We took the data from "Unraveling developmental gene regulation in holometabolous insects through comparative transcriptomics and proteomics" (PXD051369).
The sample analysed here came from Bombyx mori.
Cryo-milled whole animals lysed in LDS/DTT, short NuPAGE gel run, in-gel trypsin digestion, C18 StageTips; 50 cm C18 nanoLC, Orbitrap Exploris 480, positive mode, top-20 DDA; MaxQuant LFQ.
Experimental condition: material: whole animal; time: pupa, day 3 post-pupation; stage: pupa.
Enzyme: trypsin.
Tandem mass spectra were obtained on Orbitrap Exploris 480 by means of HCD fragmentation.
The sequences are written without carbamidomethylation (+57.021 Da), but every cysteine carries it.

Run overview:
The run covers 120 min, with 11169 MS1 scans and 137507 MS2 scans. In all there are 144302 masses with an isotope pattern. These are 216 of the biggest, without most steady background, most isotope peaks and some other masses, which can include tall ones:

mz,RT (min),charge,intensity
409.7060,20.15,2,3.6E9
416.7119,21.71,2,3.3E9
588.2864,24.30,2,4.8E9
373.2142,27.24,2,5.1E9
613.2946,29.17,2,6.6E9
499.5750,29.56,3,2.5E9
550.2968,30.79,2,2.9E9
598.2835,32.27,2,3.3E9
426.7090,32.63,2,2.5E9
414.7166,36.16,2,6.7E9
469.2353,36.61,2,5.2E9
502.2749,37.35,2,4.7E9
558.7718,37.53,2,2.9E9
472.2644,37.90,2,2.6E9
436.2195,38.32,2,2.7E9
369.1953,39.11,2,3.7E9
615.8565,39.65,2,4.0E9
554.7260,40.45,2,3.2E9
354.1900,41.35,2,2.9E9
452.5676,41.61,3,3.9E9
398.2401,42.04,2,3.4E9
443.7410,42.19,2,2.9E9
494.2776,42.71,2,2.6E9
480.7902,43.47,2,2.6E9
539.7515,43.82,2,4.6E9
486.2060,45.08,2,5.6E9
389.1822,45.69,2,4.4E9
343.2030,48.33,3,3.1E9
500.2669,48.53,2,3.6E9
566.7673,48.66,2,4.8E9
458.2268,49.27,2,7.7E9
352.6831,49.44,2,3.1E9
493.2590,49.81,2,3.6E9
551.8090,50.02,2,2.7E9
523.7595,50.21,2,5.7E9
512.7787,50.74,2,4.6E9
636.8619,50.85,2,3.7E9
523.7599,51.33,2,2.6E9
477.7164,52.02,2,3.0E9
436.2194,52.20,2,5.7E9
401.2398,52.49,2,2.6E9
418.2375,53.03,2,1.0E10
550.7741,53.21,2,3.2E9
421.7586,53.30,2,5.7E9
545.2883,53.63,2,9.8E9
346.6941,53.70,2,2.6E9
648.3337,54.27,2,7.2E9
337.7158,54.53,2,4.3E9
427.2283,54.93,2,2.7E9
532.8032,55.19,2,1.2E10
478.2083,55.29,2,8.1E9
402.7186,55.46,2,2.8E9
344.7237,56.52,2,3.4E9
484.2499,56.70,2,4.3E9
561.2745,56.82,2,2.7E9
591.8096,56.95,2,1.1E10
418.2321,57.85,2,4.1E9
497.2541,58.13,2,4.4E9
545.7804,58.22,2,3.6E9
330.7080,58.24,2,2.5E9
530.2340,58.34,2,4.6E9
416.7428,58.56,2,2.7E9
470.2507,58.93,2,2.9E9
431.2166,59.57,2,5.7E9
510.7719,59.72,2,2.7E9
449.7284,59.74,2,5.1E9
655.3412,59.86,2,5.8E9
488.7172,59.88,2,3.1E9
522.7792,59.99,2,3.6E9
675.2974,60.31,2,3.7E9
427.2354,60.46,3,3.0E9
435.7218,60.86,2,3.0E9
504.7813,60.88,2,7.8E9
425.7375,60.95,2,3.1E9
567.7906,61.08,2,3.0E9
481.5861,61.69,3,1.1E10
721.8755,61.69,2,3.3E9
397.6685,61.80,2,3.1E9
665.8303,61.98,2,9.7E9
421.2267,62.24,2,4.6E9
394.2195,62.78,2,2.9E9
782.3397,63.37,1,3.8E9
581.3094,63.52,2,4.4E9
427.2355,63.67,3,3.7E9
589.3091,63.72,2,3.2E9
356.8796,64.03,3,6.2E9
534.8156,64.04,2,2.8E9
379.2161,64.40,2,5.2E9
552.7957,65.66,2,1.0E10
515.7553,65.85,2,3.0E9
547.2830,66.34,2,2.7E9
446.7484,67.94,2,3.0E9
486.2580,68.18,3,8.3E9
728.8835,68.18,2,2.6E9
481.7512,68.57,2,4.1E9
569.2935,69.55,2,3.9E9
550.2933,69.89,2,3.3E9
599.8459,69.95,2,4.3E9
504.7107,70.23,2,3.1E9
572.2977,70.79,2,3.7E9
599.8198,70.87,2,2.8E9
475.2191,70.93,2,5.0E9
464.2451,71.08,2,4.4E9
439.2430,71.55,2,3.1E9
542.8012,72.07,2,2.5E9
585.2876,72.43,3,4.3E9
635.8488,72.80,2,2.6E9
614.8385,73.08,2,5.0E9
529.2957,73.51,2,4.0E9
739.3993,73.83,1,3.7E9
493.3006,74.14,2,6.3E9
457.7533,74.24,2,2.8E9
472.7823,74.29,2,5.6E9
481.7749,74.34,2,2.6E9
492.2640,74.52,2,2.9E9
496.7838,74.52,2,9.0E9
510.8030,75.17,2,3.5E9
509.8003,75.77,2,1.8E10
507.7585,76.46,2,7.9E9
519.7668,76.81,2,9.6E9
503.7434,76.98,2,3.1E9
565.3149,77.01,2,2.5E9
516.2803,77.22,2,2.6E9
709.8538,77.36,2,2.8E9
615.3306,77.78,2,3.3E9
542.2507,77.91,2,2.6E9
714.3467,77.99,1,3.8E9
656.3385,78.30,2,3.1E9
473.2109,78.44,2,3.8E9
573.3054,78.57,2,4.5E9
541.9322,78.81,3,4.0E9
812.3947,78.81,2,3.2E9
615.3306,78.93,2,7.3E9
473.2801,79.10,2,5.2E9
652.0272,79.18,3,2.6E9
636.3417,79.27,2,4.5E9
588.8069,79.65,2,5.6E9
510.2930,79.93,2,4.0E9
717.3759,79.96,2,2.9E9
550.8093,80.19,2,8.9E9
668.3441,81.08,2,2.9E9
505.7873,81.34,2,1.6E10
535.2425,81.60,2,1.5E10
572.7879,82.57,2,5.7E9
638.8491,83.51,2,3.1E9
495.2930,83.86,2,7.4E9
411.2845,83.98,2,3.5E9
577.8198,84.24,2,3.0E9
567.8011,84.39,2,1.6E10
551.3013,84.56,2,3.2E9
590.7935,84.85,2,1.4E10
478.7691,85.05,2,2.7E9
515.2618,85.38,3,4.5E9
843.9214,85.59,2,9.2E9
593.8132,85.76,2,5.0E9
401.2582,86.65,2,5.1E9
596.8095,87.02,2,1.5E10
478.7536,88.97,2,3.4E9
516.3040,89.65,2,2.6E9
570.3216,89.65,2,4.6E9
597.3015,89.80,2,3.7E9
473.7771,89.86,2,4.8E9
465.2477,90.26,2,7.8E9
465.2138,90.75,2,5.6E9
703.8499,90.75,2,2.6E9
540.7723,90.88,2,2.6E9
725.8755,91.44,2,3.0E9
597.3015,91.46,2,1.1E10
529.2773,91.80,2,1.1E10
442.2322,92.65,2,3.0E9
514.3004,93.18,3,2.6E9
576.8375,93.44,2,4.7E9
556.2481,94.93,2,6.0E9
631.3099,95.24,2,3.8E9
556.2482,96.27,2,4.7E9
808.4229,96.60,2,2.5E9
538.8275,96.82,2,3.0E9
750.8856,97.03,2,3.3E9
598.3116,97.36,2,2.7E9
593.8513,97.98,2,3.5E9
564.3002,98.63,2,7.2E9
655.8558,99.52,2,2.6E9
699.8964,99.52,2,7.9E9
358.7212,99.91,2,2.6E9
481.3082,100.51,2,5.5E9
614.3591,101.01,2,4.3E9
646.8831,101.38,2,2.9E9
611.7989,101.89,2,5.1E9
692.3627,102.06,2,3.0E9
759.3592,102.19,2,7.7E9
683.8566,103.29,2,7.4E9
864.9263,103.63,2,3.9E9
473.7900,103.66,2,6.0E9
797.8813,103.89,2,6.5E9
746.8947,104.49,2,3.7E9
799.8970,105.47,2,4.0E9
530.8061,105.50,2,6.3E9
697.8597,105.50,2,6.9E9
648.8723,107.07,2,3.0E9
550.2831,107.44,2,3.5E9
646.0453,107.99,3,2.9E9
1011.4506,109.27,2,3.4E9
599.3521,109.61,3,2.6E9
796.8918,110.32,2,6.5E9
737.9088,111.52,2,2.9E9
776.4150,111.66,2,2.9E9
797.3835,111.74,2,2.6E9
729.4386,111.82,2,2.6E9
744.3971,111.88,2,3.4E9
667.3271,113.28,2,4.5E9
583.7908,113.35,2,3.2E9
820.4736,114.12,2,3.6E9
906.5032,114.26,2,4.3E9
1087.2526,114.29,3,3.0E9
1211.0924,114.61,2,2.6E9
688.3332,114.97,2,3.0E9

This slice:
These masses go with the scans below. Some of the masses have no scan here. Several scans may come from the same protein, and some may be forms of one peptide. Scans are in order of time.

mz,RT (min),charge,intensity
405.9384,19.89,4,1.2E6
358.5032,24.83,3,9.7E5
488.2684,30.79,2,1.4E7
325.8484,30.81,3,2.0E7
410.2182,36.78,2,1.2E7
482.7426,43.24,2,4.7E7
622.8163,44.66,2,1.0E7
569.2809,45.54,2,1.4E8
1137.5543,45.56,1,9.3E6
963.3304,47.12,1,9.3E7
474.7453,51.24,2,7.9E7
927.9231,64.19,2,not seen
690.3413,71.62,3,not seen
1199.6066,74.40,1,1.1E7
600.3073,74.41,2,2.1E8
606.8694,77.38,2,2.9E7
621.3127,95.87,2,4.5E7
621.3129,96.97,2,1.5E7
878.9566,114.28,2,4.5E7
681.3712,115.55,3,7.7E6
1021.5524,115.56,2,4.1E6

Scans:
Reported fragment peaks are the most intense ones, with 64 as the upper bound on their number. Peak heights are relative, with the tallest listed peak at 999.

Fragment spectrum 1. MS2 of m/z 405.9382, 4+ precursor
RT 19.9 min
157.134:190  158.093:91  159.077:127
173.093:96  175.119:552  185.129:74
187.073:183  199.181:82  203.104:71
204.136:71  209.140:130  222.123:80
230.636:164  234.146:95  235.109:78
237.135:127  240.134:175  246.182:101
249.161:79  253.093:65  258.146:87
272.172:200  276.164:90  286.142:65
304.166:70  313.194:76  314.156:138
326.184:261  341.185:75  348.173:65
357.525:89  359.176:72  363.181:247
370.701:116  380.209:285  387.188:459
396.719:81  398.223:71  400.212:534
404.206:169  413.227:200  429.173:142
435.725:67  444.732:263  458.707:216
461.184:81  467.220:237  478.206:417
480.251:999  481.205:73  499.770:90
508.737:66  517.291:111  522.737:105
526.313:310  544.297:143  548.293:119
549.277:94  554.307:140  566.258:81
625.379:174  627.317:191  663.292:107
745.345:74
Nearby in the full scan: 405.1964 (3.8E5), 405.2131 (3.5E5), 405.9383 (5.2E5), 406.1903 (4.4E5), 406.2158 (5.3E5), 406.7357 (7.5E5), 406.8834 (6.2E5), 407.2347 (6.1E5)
Sequences that fit: unassigned

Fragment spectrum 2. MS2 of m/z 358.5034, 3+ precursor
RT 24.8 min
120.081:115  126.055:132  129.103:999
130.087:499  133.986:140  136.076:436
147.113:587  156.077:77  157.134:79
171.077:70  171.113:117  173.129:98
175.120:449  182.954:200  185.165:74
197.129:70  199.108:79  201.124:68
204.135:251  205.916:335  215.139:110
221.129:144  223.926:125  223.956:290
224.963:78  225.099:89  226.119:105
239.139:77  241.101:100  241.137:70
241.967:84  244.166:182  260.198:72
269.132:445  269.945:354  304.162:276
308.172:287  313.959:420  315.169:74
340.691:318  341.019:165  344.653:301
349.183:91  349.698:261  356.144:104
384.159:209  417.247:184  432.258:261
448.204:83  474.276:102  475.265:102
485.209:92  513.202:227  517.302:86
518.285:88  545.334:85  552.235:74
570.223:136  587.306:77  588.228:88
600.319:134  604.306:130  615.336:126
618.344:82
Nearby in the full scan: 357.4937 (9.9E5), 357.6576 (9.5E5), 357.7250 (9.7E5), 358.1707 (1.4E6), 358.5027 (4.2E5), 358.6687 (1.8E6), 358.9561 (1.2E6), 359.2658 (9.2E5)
Sequences that fit:
1. TM(+15.99)SHPQMPK selected as M+1: uncertain, 40%
2. TMSH(+15.99)PQMPK selected as M+1: outside chance, 5%
Too few site-determining ions to place the modification firmly.
Fragment matches, taking the likeliest candidate:
129.103 y1-H2O
147.113 y1
130.087 y1-NH3
244.166 y2
570.223 b5
600.319 y5

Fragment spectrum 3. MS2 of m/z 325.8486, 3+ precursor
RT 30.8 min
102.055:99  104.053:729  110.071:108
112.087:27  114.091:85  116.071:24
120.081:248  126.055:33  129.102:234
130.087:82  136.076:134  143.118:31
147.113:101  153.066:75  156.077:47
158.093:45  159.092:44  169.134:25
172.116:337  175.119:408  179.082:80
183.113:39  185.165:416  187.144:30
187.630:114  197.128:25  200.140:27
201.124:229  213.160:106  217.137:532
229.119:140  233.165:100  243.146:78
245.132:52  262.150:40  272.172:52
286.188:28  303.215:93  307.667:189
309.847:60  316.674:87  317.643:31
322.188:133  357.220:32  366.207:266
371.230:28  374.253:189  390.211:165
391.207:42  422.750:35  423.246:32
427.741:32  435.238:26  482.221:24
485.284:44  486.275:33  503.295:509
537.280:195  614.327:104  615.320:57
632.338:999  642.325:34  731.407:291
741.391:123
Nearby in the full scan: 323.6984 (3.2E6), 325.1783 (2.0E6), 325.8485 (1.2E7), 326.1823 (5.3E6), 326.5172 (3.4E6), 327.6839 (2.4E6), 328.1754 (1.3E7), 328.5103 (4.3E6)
Sequences that fit:
1. MIVEEAKR: secure, 99%
Fragment matches:
632.338 y5
104.053 immonium M
217.137 a2
503.295 y4
185.165 internal-IV-CO
175.119 y1
731.407 y6
366.207 y6++
201.124 internal-VE-CO
307.667 y5-H2O++
374.253 y3
229.119 internal-VE
187.630 y3++
213.160 internal-IV
614.327 y5-H2O
102.055 immonium E
303.215 y2
316.674 y5++
243.146 y4-H2O++
245.132 b2
158.093 y1-NH3
485.284 y4-H2O
422.750 y7++
286.188 y2-NH3
112.087 immonium R-NH3
200.140 internal-AK

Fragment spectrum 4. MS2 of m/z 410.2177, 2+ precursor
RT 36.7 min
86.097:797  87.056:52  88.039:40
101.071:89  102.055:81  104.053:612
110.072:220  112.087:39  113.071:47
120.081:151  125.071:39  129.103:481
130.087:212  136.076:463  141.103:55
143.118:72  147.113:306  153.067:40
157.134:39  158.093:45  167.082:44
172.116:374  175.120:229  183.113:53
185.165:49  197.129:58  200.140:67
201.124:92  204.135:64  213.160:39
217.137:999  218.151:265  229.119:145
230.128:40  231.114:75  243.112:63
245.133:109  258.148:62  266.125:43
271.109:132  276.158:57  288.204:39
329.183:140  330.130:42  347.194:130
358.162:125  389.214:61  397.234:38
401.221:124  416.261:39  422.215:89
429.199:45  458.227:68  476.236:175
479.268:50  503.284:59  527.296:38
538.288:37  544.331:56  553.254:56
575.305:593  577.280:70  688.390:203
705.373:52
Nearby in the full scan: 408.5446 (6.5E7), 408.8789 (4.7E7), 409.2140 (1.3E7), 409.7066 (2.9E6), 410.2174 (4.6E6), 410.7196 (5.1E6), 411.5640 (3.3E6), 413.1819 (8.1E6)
Against scan 3, this peptide measures about 156.10 Da lighter. Recurring here: scan 3's b2. Shifted by that mass: that scan's y2 to 147.113 (y1 here), y3 to 218.151 (y2 here), y4 to 347.194 (y3 here), y5 to 476.236 (y4 here), y6 to 575.305 (y5 here).
Sequences that fit:
1. MIVEEAK: secure, 99%
Fragment matches:
217.137 a2
86.097 immonium L/I
104.053 immonium M
575.305 y5
129.103 y1-H2O
147.113 y1
218.151 y2
130.087 y1-NH3
688.390 y6
476.236 y4
229.119 internal-VE
329.183 y3-H2O
347.194 y3
358.162 internal-VEE
245.133 b2
201.124 y2-NH3
102.055 immonium E
458.227 y4-H2O
200.140 y2-H2O
185.165 internal-IV-CO
429.199 internal-VEEA
330.130 internal-EEA
213.160 internal-IV

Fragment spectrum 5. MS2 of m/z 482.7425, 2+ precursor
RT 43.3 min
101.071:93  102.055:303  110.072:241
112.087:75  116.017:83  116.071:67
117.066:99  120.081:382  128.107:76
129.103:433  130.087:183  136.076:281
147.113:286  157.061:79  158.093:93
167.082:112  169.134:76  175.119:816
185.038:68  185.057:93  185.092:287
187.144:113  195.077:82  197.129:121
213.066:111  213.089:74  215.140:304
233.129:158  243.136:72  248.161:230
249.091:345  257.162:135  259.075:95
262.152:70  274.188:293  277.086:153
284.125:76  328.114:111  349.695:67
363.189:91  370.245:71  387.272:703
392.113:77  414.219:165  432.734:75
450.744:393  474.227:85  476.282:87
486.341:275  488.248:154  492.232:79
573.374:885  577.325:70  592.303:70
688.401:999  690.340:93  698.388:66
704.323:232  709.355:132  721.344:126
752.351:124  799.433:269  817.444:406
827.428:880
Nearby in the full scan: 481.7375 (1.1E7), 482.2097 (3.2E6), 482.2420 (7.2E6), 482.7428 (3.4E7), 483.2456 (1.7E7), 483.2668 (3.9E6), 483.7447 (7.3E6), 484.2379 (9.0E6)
Sequences that fit:
1. M(+15.99)EDSVLVR: secure, 99%
Fragment matches:
688.401 y6
573.374 y5
175.119 y1
387.272 y3
817.444 y7
450.744 prec-CH4SO++
249.091 a2
102.055 immonium E
274.188 y2
486.341 y4
799.433 y7-H2O
277.086 b2
257.162 y2-NH3
328.114 b3-CH4SO
259.075 b2-H2O
158.093 y1-NH3
474.227 prec-NH3++
392.113 b3
112.087 immonium R-NH3
213.089 b2-CH4SO
370.245 y3-NH3

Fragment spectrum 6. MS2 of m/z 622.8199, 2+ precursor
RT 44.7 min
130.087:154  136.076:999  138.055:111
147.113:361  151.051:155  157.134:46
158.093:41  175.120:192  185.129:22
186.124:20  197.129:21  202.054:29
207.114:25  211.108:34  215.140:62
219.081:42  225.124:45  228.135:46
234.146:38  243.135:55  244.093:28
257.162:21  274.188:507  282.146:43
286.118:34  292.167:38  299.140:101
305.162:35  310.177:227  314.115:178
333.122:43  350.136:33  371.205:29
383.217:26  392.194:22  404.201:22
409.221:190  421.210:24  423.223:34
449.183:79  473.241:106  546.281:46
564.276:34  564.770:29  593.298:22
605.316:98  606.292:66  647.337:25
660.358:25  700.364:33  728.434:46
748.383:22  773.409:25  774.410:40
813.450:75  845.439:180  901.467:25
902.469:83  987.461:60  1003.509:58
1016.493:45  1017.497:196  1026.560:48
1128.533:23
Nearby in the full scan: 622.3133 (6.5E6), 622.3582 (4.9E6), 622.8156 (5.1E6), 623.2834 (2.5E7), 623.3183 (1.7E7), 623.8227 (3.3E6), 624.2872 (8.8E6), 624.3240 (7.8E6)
Sequences that fit:
1. AM(+15.99)NVIESLHSK: probable, 90%
Fragment matches:
147.113 y1
130.087 y1-NH3
813.450 y7
1026.560 y9
333.122 b3
219.081 b2
234.146 y2
700.364 y6
371.205 y3

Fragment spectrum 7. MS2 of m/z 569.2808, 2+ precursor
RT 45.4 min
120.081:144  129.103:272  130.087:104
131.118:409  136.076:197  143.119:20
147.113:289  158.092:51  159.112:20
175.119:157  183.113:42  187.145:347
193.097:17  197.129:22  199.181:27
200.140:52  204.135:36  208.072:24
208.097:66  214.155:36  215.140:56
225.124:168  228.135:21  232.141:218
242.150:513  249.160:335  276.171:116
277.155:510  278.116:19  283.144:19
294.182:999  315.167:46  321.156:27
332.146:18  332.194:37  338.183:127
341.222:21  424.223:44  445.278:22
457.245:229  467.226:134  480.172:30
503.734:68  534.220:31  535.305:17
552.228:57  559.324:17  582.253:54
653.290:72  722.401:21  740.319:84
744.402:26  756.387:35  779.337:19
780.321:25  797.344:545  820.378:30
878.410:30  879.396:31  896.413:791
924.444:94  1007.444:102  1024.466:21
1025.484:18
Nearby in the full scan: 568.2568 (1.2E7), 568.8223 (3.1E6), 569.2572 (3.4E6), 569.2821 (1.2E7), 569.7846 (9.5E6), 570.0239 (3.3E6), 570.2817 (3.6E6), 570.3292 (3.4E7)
Sequences that fit:
1. LQVGSADEYR: secure, 99%
Fragment matches:
896.413 y8
797.344 y7
242.150 b2
136.076 immonium Y
225.124 b2-NH3
175.119 y1
467.226 y3
338.183 y2
1007.444 y9-NH3
740.319 y6
653.290 y5
503.734 y9-H2O++
582.253 y4
158.092 y1-NH3
315.167 internal-VGSA
214.155 a2
878.410 y8-H2O
321.156 y2-NH3
780.321 y7-NH3
341.222 b3
1024.466 y9
779.337 y7-H2O

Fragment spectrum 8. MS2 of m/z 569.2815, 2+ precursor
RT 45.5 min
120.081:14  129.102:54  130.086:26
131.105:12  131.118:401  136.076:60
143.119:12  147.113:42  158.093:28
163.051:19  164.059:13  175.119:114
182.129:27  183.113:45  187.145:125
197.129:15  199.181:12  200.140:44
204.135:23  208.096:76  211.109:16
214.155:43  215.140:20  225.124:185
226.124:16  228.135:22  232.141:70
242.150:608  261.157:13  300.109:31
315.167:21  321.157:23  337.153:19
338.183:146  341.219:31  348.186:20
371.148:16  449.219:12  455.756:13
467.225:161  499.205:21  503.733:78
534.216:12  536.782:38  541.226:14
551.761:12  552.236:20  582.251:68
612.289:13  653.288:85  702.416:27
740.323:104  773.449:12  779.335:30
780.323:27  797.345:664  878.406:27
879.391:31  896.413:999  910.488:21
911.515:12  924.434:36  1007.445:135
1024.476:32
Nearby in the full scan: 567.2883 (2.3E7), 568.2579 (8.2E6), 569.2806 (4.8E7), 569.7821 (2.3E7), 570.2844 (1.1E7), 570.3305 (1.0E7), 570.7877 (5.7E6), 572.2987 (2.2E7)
Same precursor as scan 7 and at about the same time. Recurring here: that scan's y2, y3, y4, y5, y6, y7, y8 and y9.
Sequences that fit:
1. LQVGSADEYR: secure, 99%
Fragment matches:
896.413 y8
797.345 y7
242.150 b2
225.124 b2-NH3
467.225 y3
338.183 y2
1007.445 y9-NH3
175.119 y1
740.323 y6
653.288 y5
503.733 y9-H2O++
582.251 y4
136.076 immonium Y
200.140 internal-QV-CO
214.155 a2
1024.476 y9
879.391 y8-NH3
341.219 b3
779.335 y7-H2O
158.093 y1-NH3
878.406 y8-H2O
780.323 y7-NH3
321.157 y2-NH3
228.135 internal-QV
315.167 internal-VGSA
449.219 y3-H2O

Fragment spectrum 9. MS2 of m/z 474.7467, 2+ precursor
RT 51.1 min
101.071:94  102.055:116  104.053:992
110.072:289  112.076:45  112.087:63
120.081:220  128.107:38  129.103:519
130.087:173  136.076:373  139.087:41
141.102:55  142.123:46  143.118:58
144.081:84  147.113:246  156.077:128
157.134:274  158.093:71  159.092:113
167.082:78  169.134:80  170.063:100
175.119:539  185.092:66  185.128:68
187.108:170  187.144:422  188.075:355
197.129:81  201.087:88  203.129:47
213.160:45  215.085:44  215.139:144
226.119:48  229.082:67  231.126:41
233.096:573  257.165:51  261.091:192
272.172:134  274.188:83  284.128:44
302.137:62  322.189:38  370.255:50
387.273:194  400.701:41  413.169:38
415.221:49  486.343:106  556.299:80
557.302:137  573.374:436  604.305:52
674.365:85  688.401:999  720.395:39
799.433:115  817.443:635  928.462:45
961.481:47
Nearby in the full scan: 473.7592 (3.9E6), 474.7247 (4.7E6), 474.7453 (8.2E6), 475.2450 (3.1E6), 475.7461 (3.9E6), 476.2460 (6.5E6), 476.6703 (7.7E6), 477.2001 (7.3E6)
Compared with scan 5, this peptide measures about 15.99 Da lighter. The peaks in common include scan 5's y1, y2, y3, y4, y5, y6 and y7. Moved by the same mass: scan 5's b2 to 261.091.
Sequences that fit:
1. MEDSVLVR: secure, 99%
Fragment matches:
688.401 y6
104.053 immonium M
817.443 y7
233.096 a2
175.119 y1
573.374 y5
387.273 y3
261.091 b2
187.108 internal-SV
102.055 immonium E
799.433 y7-H2O
486.343 y4
274.188 y2
158.093 y1-NH3
112.087 immonium R-NH3
302.137 internal-DSV
257.165 y2-NH3
415.221 internal-DSVL
213.160 internal-VL

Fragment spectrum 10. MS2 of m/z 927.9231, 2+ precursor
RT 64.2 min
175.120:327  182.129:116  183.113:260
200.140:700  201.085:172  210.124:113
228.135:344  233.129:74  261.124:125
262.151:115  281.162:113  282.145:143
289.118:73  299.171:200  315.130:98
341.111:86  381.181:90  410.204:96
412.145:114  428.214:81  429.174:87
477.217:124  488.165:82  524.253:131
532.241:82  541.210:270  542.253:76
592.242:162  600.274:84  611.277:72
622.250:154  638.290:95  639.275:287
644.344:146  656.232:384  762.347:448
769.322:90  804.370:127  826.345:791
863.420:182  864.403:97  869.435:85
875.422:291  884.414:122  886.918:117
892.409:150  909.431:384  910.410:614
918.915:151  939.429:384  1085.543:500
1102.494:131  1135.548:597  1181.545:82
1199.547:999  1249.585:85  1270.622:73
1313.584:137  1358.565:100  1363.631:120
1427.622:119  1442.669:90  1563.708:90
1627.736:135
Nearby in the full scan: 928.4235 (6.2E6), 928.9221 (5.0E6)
Sequences that fit:
1. QVAENNPYLGIDCM(+15.99)SK: secure, 99%
Fragment matches:
1199.547 y10
826.345 y7
200.140 a2
1135.548 y10-CH4SO
762.347 y7-CH4SO
656.232 y5
939.429 y8
228.135 b2
639.275 b6-NH3
541.210 y4
299.171 b3
201.085 internal-AE
592.242 y5-CH4SO
918.915 prec-H2O++
282.145 b3-NH3
1313.584 y11
524.253 b5-H2O
1102.494 y9
261.124 internal-PY
1363.631 y12-CH4SO
1427.622 y12
281.162 b3-H2O
210.124 b2-H2O
315.130 internal-AEN
410.204 b4-H2O
638.290 b6-H2O
1563.708 y14-CH4SO
381.181 y3
769.322 y6
429.174 internal-AENN
1249.585 y11-CH4SO
600.274 y10++
1181.545 y10-H2O
428.214 b4
542.253 b5
233.129 internal-PY-CO

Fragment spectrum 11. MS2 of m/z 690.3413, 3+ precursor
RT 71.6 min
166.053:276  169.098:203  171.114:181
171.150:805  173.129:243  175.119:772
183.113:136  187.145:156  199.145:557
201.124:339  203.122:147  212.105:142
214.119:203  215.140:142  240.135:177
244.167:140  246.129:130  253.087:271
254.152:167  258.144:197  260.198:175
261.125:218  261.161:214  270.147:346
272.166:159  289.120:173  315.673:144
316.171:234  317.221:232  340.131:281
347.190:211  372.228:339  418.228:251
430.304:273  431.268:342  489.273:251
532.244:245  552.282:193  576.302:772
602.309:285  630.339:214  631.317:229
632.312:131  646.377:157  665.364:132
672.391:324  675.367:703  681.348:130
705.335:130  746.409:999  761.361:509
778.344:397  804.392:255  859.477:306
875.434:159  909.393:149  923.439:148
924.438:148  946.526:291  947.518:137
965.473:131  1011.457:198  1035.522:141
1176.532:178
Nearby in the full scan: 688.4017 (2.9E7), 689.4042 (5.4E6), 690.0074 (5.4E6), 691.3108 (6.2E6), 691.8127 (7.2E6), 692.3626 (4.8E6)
Sequences that fit:
1. VVYGGGAAEASCSLAVSAAAEK selected as M+1: secure, 99%
Fragment matches:
746.409 y8
171.150 a2
576.302 y6
675.367 y7
199.145 b2
859.477 y9
946.526 y10
804.392 b9
418.228 y4
489.273 y5
347.190 y3
214.119 internal-AAA
258.144 y2-H2O
875.434 b10

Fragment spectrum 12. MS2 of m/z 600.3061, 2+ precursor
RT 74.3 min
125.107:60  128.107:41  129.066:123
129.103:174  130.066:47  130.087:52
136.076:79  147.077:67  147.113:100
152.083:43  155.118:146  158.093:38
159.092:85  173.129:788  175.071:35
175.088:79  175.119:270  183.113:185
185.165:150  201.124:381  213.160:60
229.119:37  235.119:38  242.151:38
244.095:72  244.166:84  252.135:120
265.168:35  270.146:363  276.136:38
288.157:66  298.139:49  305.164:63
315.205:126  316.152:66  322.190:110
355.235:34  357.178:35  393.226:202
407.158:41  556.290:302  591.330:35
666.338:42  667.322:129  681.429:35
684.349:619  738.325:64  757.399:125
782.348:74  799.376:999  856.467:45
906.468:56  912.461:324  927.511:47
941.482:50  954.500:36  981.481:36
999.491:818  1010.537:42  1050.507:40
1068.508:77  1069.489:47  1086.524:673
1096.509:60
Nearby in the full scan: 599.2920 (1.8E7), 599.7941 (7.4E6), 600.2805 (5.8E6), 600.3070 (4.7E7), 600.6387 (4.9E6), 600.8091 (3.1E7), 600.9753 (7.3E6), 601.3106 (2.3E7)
Sequences that fit:
1. LSSLDQYAFR: secure, 99%
Fragment matches:
799.376 y6
999.491 y8
173.129 a2
1086.524 y9
684.349 y5
201.124 b2
270.146 b3-H2O
912.461 y7
556.290 y4
175.119 y1
393.226 y3
183.113 b2-H2O
667.322 y5-NH3
322.190 y2
136.076 immonium Y
1068.508 y9-H2O
782.348 y6-NH3
244.095 internal-DQ
147.077 internal-SS-CO
316.152 internal-SLD
288.157 b3
305.164 y2-NH3
298.139 internal-SLD-H2O
1069.489 y9-NH3
407.158 internal-DQY
158.093 y1-NH3
229.119 internal-LD
981.481 y8-H2O
357.178 internal-LDQ
175.071 internal-SS

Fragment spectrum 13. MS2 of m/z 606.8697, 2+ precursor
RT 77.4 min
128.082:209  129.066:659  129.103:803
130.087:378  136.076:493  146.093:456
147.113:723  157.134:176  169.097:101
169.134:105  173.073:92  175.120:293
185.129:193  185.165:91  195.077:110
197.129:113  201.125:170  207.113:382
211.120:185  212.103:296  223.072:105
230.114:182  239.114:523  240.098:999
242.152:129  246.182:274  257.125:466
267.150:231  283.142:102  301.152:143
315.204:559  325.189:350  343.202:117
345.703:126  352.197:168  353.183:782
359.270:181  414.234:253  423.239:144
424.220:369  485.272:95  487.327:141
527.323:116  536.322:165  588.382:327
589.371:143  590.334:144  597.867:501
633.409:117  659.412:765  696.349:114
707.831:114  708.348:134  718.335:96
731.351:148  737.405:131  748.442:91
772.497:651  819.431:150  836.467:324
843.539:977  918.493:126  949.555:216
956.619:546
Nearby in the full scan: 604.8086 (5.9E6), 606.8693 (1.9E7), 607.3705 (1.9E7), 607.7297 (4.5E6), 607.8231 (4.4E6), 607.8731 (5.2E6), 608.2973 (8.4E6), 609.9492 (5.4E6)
Sequences that fit:
1. QQIALATQLVK: secure, 99%
Fragment matches:
240.098 b2-NH3
843.539 y8
129.103 y1-H2O
353.183 b3-NH3
659.412 y6
147.113 y1
772.497 y7
956.619 y9
239.114 b2-H2O
597.867 prec-H2O++
257.125 b2
130.087 y1-NH3
424.220 b4-NH3
325.189 internal-TQL-H2O
836.467 b8-H2O
212.103 internal-TQ-H2O
246.182 y2
414.234 internal-LATQ
949.555 b9-H2O
185.129 internal-IA
230.114 internal-TQ
359.270 y3
157.134 internal-IA-CO
352.197 b3-H2O
536.322 b5-H2O
423.239 b4-H2O
301.152 internal-ATQ
487.327 y4
242.152 internal-QI
343.202 internal-TQL
283.142 internal-ATQ-H2O

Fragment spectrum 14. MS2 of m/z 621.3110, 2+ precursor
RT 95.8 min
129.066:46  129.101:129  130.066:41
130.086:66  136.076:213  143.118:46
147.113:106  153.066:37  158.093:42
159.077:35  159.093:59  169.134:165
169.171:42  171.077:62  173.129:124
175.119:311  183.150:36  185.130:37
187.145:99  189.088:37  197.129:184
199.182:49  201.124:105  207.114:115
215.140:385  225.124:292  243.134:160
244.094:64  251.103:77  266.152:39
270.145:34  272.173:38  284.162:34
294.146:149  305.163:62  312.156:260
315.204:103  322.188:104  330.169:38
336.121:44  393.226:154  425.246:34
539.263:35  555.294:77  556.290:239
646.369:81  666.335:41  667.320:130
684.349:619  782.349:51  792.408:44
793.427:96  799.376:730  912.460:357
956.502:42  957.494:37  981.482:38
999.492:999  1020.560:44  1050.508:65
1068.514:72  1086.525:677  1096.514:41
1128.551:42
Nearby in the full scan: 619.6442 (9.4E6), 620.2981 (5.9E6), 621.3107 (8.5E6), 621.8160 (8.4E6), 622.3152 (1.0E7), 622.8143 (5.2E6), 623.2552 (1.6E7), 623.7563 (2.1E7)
Against scan 12, the neutral mass is about 42.01 Da heavier. The peaks in common include that scan's y2, y3, y4, y5, y6, y7, y8 and y9. Moved by the same mass: that scan's b2 to 243.134, b3 to 330.169.
Sequences that fit:
1. (+42.01)-LSSLDQYAFR: probable, 85%
Fragment matches:
999.492 y8
799.376 y6
1086.525 y9
684.349 y5
215.140 a2
912.460 y7
175.119 y1
225.124 b2-H2O
312.156 b3-H2O
556.290 y4
136.076 immonium Y
243.134 b2
393.226 y3
667.320 y5-NH3
173.129 internal-SL-CO
201.124 internal-SL
322.188 y2
1068.514 y9-H2O
244.094 internal-DQ
305.163 y2-NH3
782.349 y6-NH3
158.093 y1-NH3
330.169 b3
981.482 y8-H2O
539.263 y4-NH3

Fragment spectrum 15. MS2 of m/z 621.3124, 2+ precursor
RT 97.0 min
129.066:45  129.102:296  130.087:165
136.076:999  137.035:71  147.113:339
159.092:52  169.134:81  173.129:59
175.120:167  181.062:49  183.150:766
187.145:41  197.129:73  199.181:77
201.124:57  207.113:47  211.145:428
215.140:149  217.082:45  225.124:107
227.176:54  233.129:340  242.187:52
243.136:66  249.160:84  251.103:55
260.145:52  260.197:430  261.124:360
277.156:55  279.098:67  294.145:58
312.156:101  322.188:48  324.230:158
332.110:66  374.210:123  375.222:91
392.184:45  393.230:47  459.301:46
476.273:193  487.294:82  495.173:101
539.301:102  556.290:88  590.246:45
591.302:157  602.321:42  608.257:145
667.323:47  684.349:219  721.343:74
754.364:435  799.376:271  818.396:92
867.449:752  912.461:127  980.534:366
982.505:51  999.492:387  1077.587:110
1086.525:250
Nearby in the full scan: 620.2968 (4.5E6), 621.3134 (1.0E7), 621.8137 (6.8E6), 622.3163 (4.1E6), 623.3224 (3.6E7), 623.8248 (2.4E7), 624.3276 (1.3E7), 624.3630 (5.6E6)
Same precursor as scan 14. Shared peaks include scan 14's y2, y3, y4, y5, y6, y7, y8 and y9.
Sequences that fit:
1. (+42.01)-LSSLDQYAFR: probable, 85%
Fragment matches:
136.076 immonium Y
999.492 y8
799.376 y6
1086.525 y9
684.349 y5
175.120 y1
215.140 a2
912.461 y7
225.124 b2-H2O
312.156 b3-H2O
556.290 y4
243.136 b2
322.188 y2
393.230 y3
667.323 y5-NH3

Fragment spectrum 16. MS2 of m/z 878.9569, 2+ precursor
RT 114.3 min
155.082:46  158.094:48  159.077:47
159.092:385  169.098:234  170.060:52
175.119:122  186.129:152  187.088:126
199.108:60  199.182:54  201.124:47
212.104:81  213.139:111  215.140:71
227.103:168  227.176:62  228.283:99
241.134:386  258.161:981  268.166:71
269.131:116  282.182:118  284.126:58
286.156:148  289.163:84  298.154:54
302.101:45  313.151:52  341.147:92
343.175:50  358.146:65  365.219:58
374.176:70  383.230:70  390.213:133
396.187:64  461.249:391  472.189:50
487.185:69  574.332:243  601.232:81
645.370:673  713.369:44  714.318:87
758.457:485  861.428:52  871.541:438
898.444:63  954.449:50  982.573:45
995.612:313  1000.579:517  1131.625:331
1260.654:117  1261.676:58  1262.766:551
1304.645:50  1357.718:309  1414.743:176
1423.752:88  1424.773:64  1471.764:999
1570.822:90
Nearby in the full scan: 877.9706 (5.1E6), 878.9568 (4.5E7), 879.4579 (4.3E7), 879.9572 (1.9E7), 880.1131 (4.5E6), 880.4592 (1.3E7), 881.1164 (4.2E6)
Sequences that fit:
1. WVGGPEMELIAIATGGR: secure, 99%
Fragment matches:
1471.764 y15
258.161 a2
645.370 y7
1000.579 y10
758.457 y8
871.541 y9
461.249 y5
159.092 immonium W
1131.625 y11
1357.718 y13
574.332 y6
1414.743 y14
227.103 internal-PE
286.156 b2
390.213 y4
175.119 y1
1260.654 y12
341.147 internal-GGPE
1570.822 y16
289.163 y3
212.104 internal-GGP
374.176 internal-MEL
487.185 internal-PEME
358.146 internal-PEM
227.176 internal-LI
199.108 internal-PE-CO
284.126 internal-GPE
199.182 internal-LI-CO
343.175 b3
158.094 y1-NH3
159.077 internal-TG
155.082 internal-GP
982.573 y10-H2O

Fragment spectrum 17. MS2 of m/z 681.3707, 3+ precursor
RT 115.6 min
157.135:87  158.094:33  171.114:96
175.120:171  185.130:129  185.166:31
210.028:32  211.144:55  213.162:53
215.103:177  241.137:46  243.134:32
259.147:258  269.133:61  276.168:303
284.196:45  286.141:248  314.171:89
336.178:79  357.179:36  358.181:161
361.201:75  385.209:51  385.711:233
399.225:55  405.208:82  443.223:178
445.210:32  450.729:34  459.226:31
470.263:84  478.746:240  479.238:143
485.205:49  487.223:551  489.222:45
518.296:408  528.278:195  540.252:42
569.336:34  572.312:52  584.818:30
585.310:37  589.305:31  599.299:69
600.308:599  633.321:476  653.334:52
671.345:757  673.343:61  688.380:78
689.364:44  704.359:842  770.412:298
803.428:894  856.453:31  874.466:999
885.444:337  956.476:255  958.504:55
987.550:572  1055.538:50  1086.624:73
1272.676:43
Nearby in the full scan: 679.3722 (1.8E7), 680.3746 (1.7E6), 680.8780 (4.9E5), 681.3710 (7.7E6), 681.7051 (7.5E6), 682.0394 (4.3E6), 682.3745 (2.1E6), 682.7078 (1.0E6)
Sequences that fit:
1. (+26.02)-LM(+15.99)AEIAVDAVLAVADLETR: probable, 85%
Fragment matches:
874.466 y8
803.428 y7
704.359 y6
671.345 b6
600.308 b5
987.550 y9
487.223 b4
633.321 y5
518.296 y4
885.444 b8
276.168 y2
770.412 b7
259.147 a2
956.476 b9
286.141 internal-AVD
215.103 internal-VD
175.120 y1
358.181 b3
185.130 internal-IA
171.114 internal-AV
314.171 internal-AEI
157.135 internal-IA-CO
405.208 y3
1086.624 y10
269.133 b2-H2O
399.225 internal-IAVD
213.162 internal-VL
572.312 a5
653.334 b6-H2O
385.209 internal-AEIA
1055.538 b10
284.196 internal-IAV
1272.676 y12
357.179 internal-AVDA
158.094 y1-NH3
243.134 internal-EI
856.453 y8-H2O
185.166 internal-VL-CO
459.226 a4

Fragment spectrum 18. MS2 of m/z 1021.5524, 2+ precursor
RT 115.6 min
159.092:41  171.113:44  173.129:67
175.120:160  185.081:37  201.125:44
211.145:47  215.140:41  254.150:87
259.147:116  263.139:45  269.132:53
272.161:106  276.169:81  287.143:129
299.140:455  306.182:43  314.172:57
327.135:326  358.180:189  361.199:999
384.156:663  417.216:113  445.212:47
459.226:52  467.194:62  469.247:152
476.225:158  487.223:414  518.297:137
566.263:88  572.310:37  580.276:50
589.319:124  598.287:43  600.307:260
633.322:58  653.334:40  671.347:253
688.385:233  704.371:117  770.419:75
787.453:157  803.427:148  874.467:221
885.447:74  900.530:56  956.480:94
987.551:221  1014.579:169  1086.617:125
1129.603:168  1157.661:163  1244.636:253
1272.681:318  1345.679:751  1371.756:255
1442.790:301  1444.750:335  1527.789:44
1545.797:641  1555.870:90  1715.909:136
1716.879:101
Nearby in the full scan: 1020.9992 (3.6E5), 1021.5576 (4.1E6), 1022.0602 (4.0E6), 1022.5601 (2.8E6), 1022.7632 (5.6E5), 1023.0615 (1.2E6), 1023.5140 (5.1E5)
The same neutral mass as scan 17, in a different charge state and at about the same time. Shared peaks include scan 17's y4, y5, y6, y7, y8, y9, y10 and y12.
Sequences that fit:
1. (+26.02)-LM(+15.99)AEIAVDAVLAVADLETR: probable, 90%
Fragment matches:
487.223 b4
1272.681 y12
1442.790 y14
600.307 b5
1371.756 y13
671.347 b6
874.467 y8
987.551 y9
358.180 b3
1157.661 y11
175.120 y1
803.427 y7
518.297 y4
287.143 b2
1086.617 y10
704.371 y6
259.147 a2
956.480 b9
1555.870 y15
276.169 y2
770.419 b7
885.447 b8
633.322 y5
314.172 internal-AEI
269.132 b2-H2O
459.226 a4
653.334 b6-H2O
572.310 a5

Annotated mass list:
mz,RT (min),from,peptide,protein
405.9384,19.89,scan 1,not assigned,-
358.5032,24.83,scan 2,TM(+15.99)SHPQMPK selected as M+1 (only a guess),"T-complex protein 1 subunit epsilon (A0A8R1WPM8), if the peptide is right"
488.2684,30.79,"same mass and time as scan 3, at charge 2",MIVEEAKR,T-complex protein 1 subunit epsilon (A0A8R1WPM8)
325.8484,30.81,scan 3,MIVEEAKR,T-complex protein 1 subunit epsilon (A0A8R1WPM8)
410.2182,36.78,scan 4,MIVEEAK,T-complex protein 1 subunit epsilon (A0A8R1WPM8)
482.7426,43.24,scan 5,M(+15.99)EDSVLVR,T-complex protein 1 subunit epsilon (A0A8R1WPM8)
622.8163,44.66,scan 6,AM(+15.99)NVIESLHSK,T-complex protein 1 subunit epsilon (A0A8R1WPM8)
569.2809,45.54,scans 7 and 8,LQVGSADEYR,T-complex protein 1 subunit epsilon (A0A8R1WPM8)
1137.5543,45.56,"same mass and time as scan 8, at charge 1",LQVGSADEYR,T-complex protein 1 subunit epsilon (A0A8R1WPM8)
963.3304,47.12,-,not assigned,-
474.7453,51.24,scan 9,MEDSVLVR,T-complex protein 1 subunit epsilon (A0A8R1WPM8)
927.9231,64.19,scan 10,QVAENNPYLGIDCM(+15.99)SK,T-complex protein 1 subunit epsilon (A0A8R1WPM8)
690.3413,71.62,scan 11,VVYGGGAAEASCSLAVSAAAEK selected as M+1,T-complex protein 1 subunit epsilon (A0A8R1WPM8)
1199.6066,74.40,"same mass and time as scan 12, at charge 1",LSSLDQYAFR,T-complex protein 1 subunit epsilon (A0A8R1WPM8)
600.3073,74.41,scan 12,LSSLDQYAFR,T-complex protein 1 subunit epsilon (A0A8R1WPM8)
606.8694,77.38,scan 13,QQIALATQLVK,T-complex protein 1 subunit epsilon (A0A8R1WPM8)
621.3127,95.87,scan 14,(+42.01)-LSSLDQYAFR,T-complex protein 1 subunit epsilon (A0A8R1WPM8)
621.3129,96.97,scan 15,(+42.01)-LSSLDQYAFR,T-complex protein 1 subunit epsilon (A0A8R1WPM8)
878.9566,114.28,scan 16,WVGGPEMELIAIATGGR,T-complex protein 1 subunit epsilon (A0A8R1WPM8)
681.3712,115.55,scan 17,(+26.02)-LM(+15.99)AEIAVDAVLAVADLETR,T-complex protein 1 subunit epsilon (A0A8R1WPM8)
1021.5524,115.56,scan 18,(+26.02)-LM(+15.99)AEIAVDAVLAVADLETR,T-complex protein 1 subunit epsilon (A0A8R1WPM8)

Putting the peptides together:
- Scans 3, 4, 5, 6, 7, 8, 9, 10, 11, 12, 13, 14, 15, 16, 17 and 18: 11 peptides of T-complex protein 1 subunit epsilon (101743807, A0A8R1WPM8). These scans cover residues 185-203, 220-227, 267-276, 325-341, 394-401, 419-450, 482-497, 504-514 and 516-526 of its 542 residues. Scan 2 may belong here too.